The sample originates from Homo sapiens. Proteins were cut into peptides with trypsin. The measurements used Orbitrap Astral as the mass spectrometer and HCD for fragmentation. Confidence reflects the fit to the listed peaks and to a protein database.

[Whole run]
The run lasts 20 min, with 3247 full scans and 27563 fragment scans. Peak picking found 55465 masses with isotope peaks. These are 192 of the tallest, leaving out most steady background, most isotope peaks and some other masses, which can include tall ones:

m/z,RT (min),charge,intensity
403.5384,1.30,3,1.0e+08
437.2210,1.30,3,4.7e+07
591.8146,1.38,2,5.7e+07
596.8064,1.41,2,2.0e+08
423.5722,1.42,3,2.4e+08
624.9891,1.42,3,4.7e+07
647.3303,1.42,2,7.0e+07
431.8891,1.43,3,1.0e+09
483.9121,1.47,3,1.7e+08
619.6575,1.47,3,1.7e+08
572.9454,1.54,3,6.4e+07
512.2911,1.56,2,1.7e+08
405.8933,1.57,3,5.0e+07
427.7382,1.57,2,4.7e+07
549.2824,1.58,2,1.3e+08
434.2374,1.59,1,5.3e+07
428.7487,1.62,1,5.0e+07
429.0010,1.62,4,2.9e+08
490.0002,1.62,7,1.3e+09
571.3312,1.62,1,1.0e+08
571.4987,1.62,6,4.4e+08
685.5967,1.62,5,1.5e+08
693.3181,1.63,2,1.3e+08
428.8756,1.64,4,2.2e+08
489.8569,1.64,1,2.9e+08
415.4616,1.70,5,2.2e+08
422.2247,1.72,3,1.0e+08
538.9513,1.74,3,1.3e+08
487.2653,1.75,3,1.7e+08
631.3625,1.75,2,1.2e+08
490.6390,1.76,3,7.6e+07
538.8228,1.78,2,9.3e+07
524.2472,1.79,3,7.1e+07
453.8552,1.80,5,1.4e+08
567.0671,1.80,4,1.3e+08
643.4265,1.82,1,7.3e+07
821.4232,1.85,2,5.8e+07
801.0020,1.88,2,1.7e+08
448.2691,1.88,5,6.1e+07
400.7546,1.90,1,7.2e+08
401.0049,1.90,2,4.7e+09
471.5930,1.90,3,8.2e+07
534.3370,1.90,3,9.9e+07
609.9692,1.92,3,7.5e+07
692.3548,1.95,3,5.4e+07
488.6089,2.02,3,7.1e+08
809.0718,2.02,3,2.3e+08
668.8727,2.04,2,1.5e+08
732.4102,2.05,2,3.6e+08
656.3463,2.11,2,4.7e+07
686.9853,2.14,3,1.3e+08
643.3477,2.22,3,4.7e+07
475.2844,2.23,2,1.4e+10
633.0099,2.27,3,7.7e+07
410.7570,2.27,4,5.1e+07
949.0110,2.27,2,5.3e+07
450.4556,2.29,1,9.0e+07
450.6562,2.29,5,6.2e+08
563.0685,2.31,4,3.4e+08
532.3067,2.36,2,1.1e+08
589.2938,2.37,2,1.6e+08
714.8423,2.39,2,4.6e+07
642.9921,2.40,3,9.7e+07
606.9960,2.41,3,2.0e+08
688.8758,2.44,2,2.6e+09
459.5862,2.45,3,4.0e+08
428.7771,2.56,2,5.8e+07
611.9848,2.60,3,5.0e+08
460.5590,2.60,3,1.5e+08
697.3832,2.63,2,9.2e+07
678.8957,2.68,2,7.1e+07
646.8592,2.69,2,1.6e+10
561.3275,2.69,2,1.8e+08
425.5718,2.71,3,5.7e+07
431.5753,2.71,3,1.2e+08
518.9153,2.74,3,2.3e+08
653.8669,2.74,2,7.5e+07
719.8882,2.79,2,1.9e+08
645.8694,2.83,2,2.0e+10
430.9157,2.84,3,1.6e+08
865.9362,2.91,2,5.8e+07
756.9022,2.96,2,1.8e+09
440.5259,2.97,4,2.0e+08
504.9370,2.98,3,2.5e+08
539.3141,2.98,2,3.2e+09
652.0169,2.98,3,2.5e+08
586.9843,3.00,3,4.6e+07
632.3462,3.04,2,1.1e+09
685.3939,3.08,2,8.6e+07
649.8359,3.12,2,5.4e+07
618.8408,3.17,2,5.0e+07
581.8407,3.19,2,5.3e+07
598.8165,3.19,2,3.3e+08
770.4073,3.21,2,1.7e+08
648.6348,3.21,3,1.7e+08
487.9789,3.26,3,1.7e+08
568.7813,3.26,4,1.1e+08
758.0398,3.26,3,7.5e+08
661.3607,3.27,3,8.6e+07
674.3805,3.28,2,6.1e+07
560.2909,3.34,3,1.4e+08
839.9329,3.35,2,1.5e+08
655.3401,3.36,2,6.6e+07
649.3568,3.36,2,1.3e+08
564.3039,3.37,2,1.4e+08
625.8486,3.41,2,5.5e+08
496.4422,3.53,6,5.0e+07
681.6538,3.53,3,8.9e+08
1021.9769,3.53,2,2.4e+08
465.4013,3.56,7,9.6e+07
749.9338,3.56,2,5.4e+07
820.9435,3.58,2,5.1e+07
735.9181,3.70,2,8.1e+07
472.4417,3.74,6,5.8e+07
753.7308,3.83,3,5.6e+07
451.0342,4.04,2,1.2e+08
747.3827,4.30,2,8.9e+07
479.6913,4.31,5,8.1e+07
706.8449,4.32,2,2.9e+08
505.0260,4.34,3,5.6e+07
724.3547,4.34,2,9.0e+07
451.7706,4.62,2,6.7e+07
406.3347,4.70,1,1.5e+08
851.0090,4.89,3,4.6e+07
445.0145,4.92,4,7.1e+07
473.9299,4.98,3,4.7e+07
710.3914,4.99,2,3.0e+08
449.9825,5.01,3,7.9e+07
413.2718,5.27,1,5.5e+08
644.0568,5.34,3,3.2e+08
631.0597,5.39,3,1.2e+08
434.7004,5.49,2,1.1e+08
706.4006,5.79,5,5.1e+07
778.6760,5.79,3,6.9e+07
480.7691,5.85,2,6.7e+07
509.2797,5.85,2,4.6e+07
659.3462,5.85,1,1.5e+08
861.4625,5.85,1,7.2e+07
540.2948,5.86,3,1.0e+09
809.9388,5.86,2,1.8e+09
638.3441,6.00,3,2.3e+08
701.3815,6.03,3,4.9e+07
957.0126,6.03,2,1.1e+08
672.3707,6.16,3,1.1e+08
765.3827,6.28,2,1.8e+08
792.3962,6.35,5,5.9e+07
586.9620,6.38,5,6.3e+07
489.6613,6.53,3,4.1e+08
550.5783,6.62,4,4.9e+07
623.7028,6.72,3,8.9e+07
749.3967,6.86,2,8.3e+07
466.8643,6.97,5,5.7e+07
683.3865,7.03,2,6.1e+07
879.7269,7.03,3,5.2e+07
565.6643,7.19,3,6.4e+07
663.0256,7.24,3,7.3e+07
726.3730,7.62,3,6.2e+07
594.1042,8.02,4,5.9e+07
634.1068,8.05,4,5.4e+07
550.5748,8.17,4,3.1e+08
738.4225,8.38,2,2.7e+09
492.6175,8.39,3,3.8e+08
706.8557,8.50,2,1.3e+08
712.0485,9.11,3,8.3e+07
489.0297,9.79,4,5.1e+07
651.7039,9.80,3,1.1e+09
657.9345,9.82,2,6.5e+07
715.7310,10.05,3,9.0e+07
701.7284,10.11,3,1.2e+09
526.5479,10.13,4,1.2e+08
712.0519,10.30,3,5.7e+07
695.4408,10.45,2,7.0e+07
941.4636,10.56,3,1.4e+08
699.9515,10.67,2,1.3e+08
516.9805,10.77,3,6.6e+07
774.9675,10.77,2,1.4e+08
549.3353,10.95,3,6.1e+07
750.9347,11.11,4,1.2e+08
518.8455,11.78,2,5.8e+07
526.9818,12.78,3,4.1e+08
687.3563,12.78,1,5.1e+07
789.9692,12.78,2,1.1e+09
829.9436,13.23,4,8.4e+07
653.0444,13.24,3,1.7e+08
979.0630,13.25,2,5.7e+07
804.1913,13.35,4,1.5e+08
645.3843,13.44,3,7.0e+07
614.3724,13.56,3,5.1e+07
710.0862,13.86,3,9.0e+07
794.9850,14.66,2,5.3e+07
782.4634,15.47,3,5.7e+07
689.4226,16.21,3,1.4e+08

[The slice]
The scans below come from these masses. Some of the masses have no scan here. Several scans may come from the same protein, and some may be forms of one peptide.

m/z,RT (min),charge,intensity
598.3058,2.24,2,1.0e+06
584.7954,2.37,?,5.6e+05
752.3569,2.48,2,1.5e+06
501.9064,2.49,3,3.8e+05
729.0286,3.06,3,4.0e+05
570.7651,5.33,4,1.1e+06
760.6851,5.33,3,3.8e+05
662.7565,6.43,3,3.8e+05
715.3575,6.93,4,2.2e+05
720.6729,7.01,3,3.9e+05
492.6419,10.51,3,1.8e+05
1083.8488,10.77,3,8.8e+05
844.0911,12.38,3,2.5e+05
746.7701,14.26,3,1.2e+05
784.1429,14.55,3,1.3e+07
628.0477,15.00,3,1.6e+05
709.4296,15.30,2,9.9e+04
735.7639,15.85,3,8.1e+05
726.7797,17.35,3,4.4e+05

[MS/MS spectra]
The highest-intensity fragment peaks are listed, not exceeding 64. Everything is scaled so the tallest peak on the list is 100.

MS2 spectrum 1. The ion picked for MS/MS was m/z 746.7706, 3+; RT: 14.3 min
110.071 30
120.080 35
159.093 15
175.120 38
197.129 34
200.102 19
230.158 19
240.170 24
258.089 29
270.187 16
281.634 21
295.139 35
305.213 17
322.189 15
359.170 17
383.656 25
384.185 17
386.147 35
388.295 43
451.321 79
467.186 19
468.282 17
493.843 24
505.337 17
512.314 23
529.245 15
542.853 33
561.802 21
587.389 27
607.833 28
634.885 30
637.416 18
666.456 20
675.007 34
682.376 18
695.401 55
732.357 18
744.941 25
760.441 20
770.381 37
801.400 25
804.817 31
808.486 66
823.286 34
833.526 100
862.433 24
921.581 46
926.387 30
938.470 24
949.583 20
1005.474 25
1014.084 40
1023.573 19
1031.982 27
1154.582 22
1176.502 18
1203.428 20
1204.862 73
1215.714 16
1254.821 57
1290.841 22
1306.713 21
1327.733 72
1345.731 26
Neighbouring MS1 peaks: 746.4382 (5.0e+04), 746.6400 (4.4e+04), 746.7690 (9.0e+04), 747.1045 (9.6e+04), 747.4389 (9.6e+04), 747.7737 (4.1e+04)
Annotation:
m/z 451.321: y1
m/z 833.526: y4
m/z 468.282: b1
m/z 695.401: b3
m/z 808.486: b4
m/z 921.581: b5
m/z 1306.713: b8
m/z 386.147: internal PC(cam)Q
m/z 159.093: immonium W
m/z 305.213: cleaved tag
Candidates, best first:
- (tmtpro)-YLNILPC(cam)QVPVWK(tmtpro): high
Protein: GATOR2 complex protein WDR59 (WDR59, Q6PJI9)

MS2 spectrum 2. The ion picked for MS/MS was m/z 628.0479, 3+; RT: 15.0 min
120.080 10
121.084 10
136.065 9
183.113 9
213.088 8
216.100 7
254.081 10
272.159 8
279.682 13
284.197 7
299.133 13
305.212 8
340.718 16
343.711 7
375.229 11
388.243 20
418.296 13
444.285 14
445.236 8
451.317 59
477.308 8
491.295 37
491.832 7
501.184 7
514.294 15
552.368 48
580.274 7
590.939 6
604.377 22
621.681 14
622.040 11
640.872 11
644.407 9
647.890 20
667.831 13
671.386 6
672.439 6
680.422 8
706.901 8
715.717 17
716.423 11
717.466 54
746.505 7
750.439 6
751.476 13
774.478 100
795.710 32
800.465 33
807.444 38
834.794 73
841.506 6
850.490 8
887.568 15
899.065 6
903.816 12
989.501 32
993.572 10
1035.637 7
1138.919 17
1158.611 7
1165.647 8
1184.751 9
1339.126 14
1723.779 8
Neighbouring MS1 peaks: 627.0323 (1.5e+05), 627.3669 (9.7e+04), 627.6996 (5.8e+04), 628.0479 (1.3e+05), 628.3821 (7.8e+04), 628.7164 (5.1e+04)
Annotation:
m/z 451.317: y1
m/z 552.368: y2
m/z 680.422: y3
m/z 340.718: y3++
m/z 491.295: b1
m/z 604.377: b2
m/z 717.466: b3
m/z 774.478: b4
m/z 887.568: b5
m/z 750.439: y4-NH3
m/z 375.229: y4-H2O++
m/z 622.040: precursor-H2O+++
m/z 284.197: internal LLG
m/z 305.212: cleaved tag
Candidates, best first:
- (tmtpro)-WLLGLLN(deam)SQTK(tmtpro): fairly high
Protein: Malonyl-CoA decarboxylase, mitochondrial (MLYCD, O95822)

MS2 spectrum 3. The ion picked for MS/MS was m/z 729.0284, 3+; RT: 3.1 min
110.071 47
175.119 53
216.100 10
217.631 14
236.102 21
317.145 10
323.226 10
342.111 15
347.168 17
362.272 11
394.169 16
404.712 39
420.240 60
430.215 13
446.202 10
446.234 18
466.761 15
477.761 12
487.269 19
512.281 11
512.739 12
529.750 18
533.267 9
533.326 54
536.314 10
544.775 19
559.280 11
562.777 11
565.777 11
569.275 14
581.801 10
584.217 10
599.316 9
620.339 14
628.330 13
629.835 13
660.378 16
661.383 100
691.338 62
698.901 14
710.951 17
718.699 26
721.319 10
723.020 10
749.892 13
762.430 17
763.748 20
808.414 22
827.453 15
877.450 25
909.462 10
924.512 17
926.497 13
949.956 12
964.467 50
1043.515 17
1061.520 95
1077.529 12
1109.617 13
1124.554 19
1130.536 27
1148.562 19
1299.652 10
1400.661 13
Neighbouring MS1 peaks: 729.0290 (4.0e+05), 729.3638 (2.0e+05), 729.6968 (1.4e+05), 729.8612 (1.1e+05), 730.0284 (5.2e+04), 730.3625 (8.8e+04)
Annotation:
m/z 175.119: y1
m/z 347.168: y3
m/z 446.234: y4
m/z 533.267: y5
m/z 691.338: y7
m/z 964.467: y10
m/z 1061.520: y11
m/z 1148.562: y12
m/z 420.240: b1
m/z 533.326: b2
m/z 661.383: b3
m/z 808.414: b4
m/z 909.462: b5
m/z 1124.554: b7
m/z 430.215: y9-H2O++
m/z 1043.515: y11-H2O
m/z 1130.536: y12-H2O
m/z 565.777: y12-H2O++
m/z 723.020: precursor-H2O+++
m/z 317.145: internal TQS
Candidates, best first:
- (tmtpro)-DIQM(ox)TQSPSSVSASVGDR: high
Protein: Immunoglobulin kappa variable 1D-12 (IGKV1D-12, P01611) (or a close relative)

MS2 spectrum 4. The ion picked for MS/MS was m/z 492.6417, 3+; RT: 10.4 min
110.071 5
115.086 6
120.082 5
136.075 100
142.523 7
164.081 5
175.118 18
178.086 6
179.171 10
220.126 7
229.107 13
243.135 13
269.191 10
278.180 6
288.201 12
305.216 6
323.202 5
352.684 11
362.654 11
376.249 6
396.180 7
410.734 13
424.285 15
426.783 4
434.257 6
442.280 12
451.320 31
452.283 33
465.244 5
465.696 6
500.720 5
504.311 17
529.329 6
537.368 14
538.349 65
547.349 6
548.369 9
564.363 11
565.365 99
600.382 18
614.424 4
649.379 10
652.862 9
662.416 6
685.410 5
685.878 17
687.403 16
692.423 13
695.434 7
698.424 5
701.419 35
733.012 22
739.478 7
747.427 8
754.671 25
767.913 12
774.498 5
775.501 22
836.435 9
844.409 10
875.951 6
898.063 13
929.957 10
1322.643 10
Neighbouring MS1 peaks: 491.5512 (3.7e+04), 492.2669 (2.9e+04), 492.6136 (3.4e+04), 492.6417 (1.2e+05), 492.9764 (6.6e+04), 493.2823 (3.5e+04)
Annotation:
m/z 451.320: y1
m/z 538.349: y2
m/z 701.419: y3
m/z 452.283: b1
m/z 565.365: b2
m/z 662.416: b3
m/z 775.501: b4
m/z 504.311: y6-NH3++
m/z 547.349: b2-H2O
m/z 424.285: a1
m/z 537.368: a2
m/z 120.082: immonium F
m/z 136.075: immonium Y
m/z 305.216: cleaved tag
Candidates, best first:
- (tmtpro)-FIPLYSK(tmtpro): high
Protein: Ubiquitin carboxyl-terminal hydrolase 10 (USP10, Q14694)

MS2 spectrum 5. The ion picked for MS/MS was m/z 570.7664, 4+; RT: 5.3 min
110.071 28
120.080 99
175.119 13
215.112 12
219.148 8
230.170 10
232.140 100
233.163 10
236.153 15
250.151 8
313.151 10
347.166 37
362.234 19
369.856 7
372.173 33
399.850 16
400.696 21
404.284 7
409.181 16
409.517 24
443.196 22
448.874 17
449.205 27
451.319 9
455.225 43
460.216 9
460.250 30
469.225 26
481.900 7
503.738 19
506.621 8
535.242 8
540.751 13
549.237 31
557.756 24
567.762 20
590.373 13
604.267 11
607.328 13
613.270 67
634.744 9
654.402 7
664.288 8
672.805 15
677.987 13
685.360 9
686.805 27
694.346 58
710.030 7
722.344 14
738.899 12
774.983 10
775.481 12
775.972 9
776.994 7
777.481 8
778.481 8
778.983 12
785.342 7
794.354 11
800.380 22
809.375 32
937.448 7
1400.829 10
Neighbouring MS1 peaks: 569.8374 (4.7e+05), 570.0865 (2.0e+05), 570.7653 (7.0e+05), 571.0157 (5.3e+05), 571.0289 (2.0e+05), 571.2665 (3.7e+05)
Annotation:
m/z 175.119: y1
m/z 232.140: y2
m/z 347.166: y3
m/z 460.250: y4
m/z 607.328: y5
m/z 694.346: y6
m/z 809.375: y7
m/z 362.234: b1
m/z 250.151: b2++
m/z 685.360: b4
m/z 800.380: b5
m/z 400.696: b5++
m/z 937.448: b6
m/z 469.225: b6++
m/z 313.151: b6+++
m/z 549.237: b7++
m/z 613.270: b8++
m/z 409.181: b8+++
m/z 686.805: b9++
m/z 215.112: y2-NH3
m/z 460.216: b6-H2O++
m/z 604.267: b8-H2O++
m/z 785.342: b11-NH3++
m/z 449.205: internal FVDS
m/z 110.071: immonium H
m/z 120.080: immonium F
Candidates, best first:
- (tmtpro)-GHGEDHC(cam)QFVDSFLDGR: high
Protein: Target of Nesh-SH3 (ABI3BP, Q7Z7G0)

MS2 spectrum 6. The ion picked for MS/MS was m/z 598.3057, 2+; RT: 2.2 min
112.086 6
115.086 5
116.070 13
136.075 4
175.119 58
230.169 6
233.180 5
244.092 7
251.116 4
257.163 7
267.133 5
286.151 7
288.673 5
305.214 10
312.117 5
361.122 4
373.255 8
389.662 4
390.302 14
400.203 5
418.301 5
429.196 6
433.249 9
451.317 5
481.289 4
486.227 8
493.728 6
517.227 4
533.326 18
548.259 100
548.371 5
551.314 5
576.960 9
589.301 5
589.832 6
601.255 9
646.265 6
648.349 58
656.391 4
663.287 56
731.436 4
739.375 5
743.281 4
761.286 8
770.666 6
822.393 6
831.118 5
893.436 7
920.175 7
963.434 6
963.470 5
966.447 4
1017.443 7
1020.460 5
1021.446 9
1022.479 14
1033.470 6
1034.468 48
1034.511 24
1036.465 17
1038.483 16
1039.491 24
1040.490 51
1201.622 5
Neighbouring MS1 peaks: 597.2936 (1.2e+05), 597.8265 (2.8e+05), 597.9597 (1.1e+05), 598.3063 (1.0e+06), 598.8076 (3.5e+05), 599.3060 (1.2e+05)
Annotation:
m/z 175.119: y1
m/z 548.259: y4
m/z 663.287: y5
m/z 389.662: y6++
m/z 418.301: b1
m/z 533.326: b2
m/z 648.349: b3
m/z 893.436: b5
m/z 286.151: y2-NH3
m/z 646.265: y5-NH3
m/z 761.286: y6-NH3
m/z 390.302: a1
m/z 589.301: precursor-H2O++
m/z 112.086: immonium R-NH3
m/z 305.214: cleaved tag
Candidates, best first:
- (tmtpro)-LDDMNQR: high
Protein: Utrophin (UTRN, P46939)

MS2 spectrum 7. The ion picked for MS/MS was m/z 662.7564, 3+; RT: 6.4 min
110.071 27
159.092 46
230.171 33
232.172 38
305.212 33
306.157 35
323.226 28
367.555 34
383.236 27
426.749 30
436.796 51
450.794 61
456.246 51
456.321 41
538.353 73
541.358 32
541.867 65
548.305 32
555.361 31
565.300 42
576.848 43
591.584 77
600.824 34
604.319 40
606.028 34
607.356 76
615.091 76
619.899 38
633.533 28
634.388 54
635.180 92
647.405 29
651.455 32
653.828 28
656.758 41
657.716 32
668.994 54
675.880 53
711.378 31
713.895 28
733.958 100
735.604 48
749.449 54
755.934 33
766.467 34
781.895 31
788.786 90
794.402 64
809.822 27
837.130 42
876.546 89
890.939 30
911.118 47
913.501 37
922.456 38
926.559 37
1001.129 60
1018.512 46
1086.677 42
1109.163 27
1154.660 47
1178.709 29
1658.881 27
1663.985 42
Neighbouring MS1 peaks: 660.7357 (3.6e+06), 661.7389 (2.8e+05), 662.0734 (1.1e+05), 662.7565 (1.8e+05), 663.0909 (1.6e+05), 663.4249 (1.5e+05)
Annotation:
m/z 538.353: y2
m/z 876.546: y5
m/z 1086.677: y7
m/z 450.794: b2++
m/z 656.758: precursor-H2O+++
m/z 305.212: cleaved tag
Candidates, best first:
- (tmtpro)-YK(tmtpro)PLPQISK(tmtpro): fairly high
Protein: Phosphatidylinositol-3-phosphatase SAC1 (SACM1L, Q9NTJ5)

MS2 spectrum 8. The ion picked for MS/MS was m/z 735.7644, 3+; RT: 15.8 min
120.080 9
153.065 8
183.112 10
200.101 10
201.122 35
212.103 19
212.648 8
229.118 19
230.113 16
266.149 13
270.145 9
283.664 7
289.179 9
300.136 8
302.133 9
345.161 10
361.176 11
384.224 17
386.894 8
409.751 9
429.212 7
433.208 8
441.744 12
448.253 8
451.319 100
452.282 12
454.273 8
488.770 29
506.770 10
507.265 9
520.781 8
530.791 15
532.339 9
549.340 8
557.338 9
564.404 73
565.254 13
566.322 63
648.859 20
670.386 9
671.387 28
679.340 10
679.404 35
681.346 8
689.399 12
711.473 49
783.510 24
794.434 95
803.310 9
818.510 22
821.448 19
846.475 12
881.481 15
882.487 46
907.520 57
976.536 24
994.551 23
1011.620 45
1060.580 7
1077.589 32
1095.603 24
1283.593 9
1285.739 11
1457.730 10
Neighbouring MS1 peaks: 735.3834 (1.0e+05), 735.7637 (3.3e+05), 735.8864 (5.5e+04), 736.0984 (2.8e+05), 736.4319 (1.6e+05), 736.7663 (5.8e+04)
Annotation:
m/z 451.319: y1
m/z 564.404: y2
m/z 711.473: y3
m/z 1011.620: y6
m/z 452.282: b1
m/z 566.322: b2
m/z 679.404: b3
m/z 794.434: b4
m/z 907.520: b5
m/z 994.551: b6
m/z 1095.603: b7
m/z 976.536: b6-H2O
m/z 1077.589: b7-H2O
m/z 183.112: internal LS-H2O
m/z 200.101: internal QA
m/z 201.122: internal LS
m/z 212.103: internal TQ-H2O
m/z 229.118: internal LD
m/z 230.113: internal TQ
m/z 120.080: immonium F
Candidates, best first:
- (tmtpro)-FNLDLSTVTQAFLK(tmtpro): high
Protein: Telomeric repeat-binding factor 2-interacting protein 1 (TERF2IP, Q9NYB0)

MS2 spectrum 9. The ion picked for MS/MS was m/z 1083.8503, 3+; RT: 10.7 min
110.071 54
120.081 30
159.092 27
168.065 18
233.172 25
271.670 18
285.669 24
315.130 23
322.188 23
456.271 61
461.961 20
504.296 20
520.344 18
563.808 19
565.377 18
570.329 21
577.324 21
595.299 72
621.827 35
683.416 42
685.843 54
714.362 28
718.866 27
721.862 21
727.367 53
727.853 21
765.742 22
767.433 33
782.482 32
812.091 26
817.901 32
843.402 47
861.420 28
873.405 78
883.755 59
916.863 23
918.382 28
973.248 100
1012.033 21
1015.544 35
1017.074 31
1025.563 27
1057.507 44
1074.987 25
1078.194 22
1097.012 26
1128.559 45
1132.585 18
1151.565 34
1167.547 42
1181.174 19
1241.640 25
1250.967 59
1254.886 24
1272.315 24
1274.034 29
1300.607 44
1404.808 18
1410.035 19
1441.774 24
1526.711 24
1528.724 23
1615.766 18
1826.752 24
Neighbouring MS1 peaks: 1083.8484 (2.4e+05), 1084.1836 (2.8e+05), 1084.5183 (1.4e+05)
Annotation:
m/z 322.188: y2
m/z 595.299: y4
m/z 873.405: y6
m/z 1057.507: y8
m/z 1300.607: y10
m/z 1528.724: y12
m/z 1615.766: y13
m/z 570.329: b2
m/z 285.669: b2++
m/z 683.416: b3
m/z 782.482: b4
m/z 456.271: b5++
m/z 1025.563: b6
m/z 563.808: b7++
m/z 1241.640: b8
m/z 685.843: b9++
m/z 817.901: b11++
m/z 861.420: b12++
m/z 1097.012: b16++
m/z 727.367: b10-H2O++
m/z 727.853: b10-NH3++
m/z 1078.194: precursor-NH3+++
m/z 315.130: internal NEA
m/z 110.071: immonium H
m/z 120.081: immonium F
Candidates, best first:
- (tmtpro)-HQLVENTDETYSIDNEALYDIC(cam)FR: high
Protein: Tubulin beta-2A chain (TUBB2A, Q13885)

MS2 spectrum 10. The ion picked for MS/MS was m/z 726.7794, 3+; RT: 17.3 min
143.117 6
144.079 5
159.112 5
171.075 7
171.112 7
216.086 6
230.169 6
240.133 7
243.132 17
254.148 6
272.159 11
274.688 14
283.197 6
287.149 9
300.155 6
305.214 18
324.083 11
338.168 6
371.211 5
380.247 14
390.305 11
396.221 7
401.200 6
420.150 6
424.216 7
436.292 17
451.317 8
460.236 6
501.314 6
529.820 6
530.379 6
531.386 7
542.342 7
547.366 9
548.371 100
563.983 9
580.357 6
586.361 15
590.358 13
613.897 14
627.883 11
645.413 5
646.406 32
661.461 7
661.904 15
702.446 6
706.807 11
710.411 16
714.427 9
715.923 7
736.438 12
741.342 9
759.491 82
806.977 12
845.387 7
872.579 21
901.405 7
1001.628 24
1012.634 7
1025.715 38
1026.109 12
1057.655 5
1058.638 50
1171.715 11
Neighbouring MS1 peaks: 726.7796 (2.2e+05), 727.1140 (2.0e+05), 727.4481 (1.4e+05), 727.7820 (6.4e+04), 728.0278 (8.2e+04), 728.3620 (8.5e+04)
Annotation:
m/z 451.317: y1
m/z 548.371: y2
m/z 274.688: y2++
m/z 661.461: y3
m/z 710.411: y11++
m/z 531.386: b2
m/z 646.406: b3
m/z 759.491: b4
m/z 872.579: b5
m/z 1001.628: b6
m/z 1058.638: b7
m/z 1171.715: b8
m/z 580.357: y9-H2O++
m/z 390.305: a1
m/z 143.117: internal GL-CO
m/z 171.112: internal GL
m/z 243.132: internal LE
m/z 254.148: internal GLT-H2O
m/z 272.159: internal GLT
m/z 300.155: internal LEG
m/z 401.200: internal EGLT
m/z 305.214: cleaved tag
Candidates, best first:
- (tmtpro)-LLDLLEGLTGTSLPK(tmtpro): high
Protein: Utrophin (UTRN, P46939)

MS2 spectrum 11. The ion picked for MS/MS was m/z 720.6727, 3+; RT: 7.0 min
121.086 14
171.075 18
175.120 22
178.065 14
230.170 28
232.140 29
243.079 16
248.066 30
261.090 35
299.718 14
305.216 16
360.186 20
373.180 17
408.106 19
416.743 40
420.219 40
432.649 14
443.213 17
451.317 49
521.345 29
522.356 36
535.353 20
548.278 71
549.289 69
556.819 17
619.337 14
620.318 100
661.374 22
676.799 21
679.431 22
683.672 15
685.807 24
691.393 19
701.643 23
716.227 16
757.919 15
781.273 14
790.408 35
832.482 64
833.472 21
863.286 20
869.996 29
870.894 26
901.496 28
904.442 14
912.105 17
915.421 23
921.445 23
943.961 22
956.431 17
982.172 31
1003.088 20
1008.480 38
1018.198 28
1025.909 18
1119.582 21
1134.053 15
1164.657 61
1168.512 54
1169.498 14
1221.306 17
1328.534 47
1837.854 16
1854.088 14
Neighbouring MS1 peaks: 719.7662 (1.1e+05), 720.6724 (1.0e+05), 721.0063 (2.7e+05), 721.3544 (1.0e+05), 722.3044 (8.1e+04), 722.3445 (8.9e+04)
Annotation:
m/z 175.120: y1
m/z 232.140: y2
m/z 420.219: y4
m/z 548.278: y5
m/z 661.374: y6
m/z 790.408: y7
m/z 921.445: y8
m/z 1008.480: y9
m/z 1168.512: y10
m/z 1328.534: y11
m/z 549.289: b2
m/z 620.318: b3
m/z 832.482: b5
m/z 305.216: cleaved tag
Candidates, best first:
- (tmtpro)-EDAVLC(cam)C(cam)SMELQSTGR: high
Protein: CBP80/20-dependent translation initiation factor (CTIF, O43310)

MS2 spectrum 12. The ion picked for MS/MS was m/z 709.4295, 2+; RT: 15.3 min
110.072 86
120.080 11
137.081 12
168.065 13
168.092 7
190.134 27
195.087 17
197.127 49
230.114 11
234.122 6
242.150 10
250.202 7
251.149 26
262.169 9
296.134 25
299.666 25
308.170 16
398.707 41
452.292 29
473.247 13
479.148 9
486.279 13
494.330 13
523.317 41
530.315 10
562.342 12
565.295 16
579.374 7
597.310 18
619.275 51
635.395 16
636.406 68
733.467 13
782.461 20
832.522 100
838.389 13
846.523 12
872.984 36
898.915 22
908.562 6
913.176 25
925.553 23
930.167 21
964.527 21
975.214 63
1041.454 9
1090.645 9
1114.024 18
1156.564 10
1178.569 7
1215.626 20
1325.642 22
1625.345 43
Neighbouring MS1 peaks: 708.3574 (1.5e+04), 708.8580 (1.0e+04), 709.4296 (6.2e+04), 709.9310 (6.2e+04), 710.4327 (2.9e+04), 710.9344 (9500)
Annotation:
m/z 473.247: y4
m/z 782.461: y7
m/z 452.292: b1
m/z 523.317: b2
m/z 636.406: b3
m/z 733.467: b4
m/z 832.522: b5
m/z 308.170: internal LHG
m/z 110.072: immonium H
m/z 120.080: immonium F
Candidates, best first:
- (tmtpro)-FALPVLHGFI: high
Protein: Phosphatidylinositol-3-phosphatase SAC1 (SACM1L, Q9NTJ5)

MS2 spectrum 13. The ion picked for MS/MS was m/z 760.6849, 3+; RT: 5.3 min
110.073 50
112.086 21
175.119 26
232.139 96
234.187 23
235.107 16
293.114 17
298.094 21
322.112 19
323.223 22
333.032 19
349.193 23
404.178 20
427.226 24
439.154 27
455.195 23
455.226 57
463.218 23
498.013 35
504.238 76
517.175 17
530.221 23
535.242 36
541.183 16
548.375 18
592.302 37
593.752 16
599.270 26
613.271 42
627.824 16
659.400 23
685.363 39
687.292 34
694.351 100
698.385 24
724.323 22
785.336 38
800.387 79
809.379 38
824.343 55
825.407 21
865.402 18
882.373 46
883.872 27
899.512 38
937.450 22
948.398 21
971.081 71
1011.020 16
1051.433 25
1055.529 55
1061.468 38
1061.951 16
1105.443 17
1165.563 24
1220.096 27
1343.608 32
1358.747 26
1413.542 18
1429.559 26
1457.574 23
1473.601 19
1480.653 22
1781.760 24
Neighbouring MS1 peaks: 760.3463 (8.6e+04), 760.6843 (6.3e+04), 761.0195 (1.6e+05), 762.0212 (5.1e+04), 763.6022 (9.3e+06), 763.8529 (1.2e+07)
The same neutral mass as scan 5, at another charge and at about the same time. The peaks in common include scan 5's b4, b5, b6, b8++, y1, y2, y6 and y7.
Annotation:
m/z 175.119: y1
m/z 232.139: y2
m/z 694.351: y6
m/z 809.379: y7
m/z 1055.529: y9
m/z 592.302: y10++
m/z 1343.608: y11
m/z 1480.653: y12
m/z 1781.760: y15
m/z 685.363: b4
m/z 800.387: b5
m/z 937.450: b6
m/z 613.271: b8++
m/z 1165.563: y10-H2O
m/z 882.373: y15-H2O++
m/z 785.336: b11-NH3++
m/z 463.218: internal DSFL
m/z 541.183: internal DHC(cam)Q
m/z 110.073: immonium H
m/z 112.086: immonium R-NH3
Candidates, best first:
- (tmtpro)-GHGEDHC(cam)QFVDSFLDGR: high
Protein: Target of Nesh-SH3 (ABI3BP, Q7Z7G0)

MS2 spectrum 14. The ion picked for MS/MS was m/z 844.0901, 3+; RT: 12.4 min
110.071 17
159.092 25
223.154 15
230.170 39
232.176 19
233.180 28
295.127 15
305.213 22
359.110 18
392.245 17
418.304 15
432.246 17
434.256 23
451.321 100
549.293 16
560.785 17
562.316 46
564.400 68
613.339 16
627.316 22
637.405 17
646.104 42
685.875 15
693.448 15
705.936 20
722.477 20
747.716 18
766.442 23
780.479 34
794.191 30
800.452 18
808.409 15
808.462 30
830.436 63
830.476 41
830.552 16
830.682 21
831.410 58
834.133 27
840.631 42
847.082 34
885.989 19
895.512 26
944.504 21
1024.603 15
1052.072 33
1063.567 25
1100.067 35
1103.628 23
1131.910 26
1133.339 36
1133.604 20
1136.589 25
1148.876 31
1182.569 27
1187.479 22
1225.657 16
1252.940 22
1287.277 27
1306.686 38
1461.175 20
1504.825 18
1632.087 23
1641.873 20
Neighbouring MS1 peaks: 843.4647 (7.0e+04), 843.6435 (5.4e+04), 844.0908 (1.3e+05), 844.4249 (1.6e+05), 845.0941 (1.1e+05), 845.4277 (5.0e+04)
Annotation:
m/z 451.321: y1
m/z 564.400: y2
m/z 693.448: y3
m/z 780.479: y4
m/z 895.512: y5
m/z 434.256: b1
m/z 562.316: b2
m/z 831.410: b5
m/z 944.504: b6
m/z 1063.567: y6-H2O
m/z 159.092: immonium W
m/z 305.213: cleaved tag
Candidates, best first:
- (tmtpro)-EQPGDLFNEDWDSELK(tmtpro): high
Protein: Coordinator of PRMT5 and differentiation stimulator (COPRS, Q9NQ92)

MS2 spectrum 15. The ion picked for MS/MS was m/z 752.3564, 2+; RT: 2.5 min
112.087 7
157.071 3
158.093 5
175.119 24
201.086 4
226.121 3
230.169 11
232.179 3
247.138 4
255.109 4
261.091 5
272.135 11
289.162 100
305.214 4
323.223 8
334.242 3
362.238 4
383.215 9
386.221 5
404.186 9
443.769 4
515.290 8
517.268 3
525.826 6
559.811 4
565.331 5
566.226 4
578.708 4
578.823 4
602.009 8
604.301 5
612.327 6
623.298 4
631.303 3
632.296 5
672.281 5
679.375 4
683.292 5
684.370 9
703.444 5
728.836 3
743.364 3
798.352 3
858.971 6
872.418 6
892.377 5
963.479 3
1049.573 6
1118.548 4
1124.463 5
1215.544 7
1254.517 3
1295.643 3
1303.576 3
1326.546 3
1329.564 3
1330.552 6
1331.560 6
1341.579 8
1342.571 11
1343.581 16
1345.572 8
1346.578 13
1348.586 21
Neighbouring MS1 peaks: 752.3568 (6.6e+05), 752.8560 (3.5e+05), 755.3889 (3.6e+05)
Annotation:
m/z 175.119: y1
m/z 289.162: y2
m/z 404.186: y3
m/z 632.296: y5
m/z 892.377: y7
m/z 362.238: b1
m/z 612.327: b3
m/z 743.364: b4
m/z 872.418: b5
m/z 1215.544: b8
m/z 158.093: y1-NH3
m/z 272.135: y2-NH3
m/z 1124.463: y9-H2O
m/z 334.242: a1
m/z 261.091: internal ME
m/z 112.087: immonium R-NH3
m/z 305.214: cleaved tag
Candidates, best first:
- (tmtpro)-GSYMEVEDNR: high
Protein: Aquaporin-4 (AQP4, P55087)

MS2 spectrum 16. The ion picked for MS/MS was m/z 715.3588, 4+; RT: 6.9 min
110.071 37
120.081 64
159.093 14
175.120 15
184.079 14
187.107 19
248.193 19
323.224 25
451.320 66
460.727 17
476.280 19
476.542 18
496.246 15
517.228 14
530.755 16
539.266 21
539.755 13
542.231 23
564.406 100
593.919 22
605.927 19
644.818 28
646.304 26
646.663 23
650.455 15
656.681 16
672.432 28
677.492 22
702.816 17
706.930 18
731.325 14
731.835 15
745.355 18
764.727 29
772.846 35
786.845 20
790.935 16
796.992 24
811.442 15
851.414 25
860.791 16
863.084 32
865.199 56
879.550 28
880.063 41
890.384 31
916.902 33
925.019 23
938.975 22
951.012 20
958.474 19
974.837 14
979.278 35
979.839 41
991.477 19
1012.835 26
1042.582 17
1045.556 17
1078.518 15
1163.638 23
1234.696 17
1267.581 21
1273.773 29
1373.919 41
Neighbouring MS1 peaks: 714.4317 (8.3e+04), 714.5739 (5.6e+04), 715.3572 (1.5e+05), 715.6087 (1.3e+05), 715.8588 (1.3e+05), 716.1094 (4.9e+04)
Annotation:
m/z 451.320: y1
m/z 564.406: y2
m/z 677.492: y3
m/z 879.550: y5
m/z 460.727: b5++
m/z 991.477: b6
m/z 496.246: b6++
m/z 1078.518: b7
m/z 539.755: b7++
m/z 702.816: b10++
m/z 731.325: b11++
m/z 916.902: b14++
m/z 530.755: b7-H2O++
m/z 786.845: b12-NH3++
m/z 110.071: immonium H
m/z 120.081: immonium F
Candidates, best first:
- (tmtpro)-YGEHEASPDNGQNEFSDIIK(tmtpro): high
Protein: Utrophin (UTRN, P46939)

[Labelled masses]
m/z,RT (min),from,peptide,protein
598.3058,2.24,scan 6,(tmtpro)-LDDMNQR,UTRN
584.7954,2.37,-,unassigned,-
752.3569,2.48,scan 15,(tmtpro)-GSYMEVEDNR,AQP4
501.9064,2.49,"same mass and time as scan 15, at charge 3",(tmtpro)-GSYMEVEDNR,AQP4
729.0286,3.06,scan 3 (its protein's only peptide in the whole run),(tmtpro)-DIQM(ox)TQSPSSVSASVGDR,IGKV1D-12 (or a close relative) (rests on one peptide)
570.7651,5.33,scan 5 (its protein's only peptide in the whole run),(tmtpro)-GHGEDHC(cam)QFVDSFLDGR,ABI3BP (rests on one peptide)
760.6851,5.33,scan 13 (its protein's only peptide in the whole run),(tmtpro)-GHGEDHC(cam)QFVDSFLDGR,ABI3BP (rests on one peptide)
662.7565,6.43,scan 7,(tmtpro)-YK(tmtpro)PLPQISK(tmtpro),SACM1L
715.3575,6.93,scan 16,(tmtpro)-YGEHEASPDNGQNEFSDIIK(tmtpro),UTRN
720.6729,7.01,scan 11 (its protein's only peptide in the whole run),(tmtpro)-EDAVLC(cam)C(cam)SMELQSTGR,CTIF (rests on one peptide)
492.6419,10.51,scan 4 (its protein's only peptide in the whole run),(tmtpro)-FIPLYSK(tmtpro),USP10 (rests on one peptide)
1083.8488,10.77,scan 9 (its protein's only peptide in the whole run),(tmtpro)-HQLVENTDETYSIDNEALYDIC(cam)FR,TUBB2A (rests on one peptide)
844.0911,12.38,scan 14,(tmtpro)-EQPGDLFNEDWDSELK(tmtpro),COPRS
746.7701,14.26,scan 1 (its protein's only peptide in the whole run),(tmtpro)-YLNILPC(cam)QVPVWK(tmtpro),WDR59 (rests on one peptide)
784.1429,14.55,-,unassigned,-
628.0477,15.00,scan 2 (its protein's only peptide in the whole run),(tmtpro)-WLLGLLN(deam)SQTK(tmtpro),MLYCD (rests on one peptide)
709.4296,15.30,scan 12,(tmtpro)-FALPVLHGFI,SACM1L
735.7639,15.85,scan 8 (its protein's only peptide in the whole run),(tmtpro)-FNLDLSTVTQAFLK(tmtpro),TERF2IP (rests on one peptide)
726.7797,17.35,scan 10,(tmtpro)-LLDLLEGLTGTSLPK(tmtpro),UTRN

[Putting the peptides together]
- Scans 6, 10 and 16: 3 peptides of Utrophin (UTRN, P46939). These scans cover residues 4-23, 66-80 and 2533-2539 of its 3433 residues.
- Scans 7 and 12: 2 peptides of Phosphatidylinositol-3-phosphatase SAC1 (SACM1L, Q9NTJ5). These scans cover residues 185-194 and 272-280 of its 587 residues.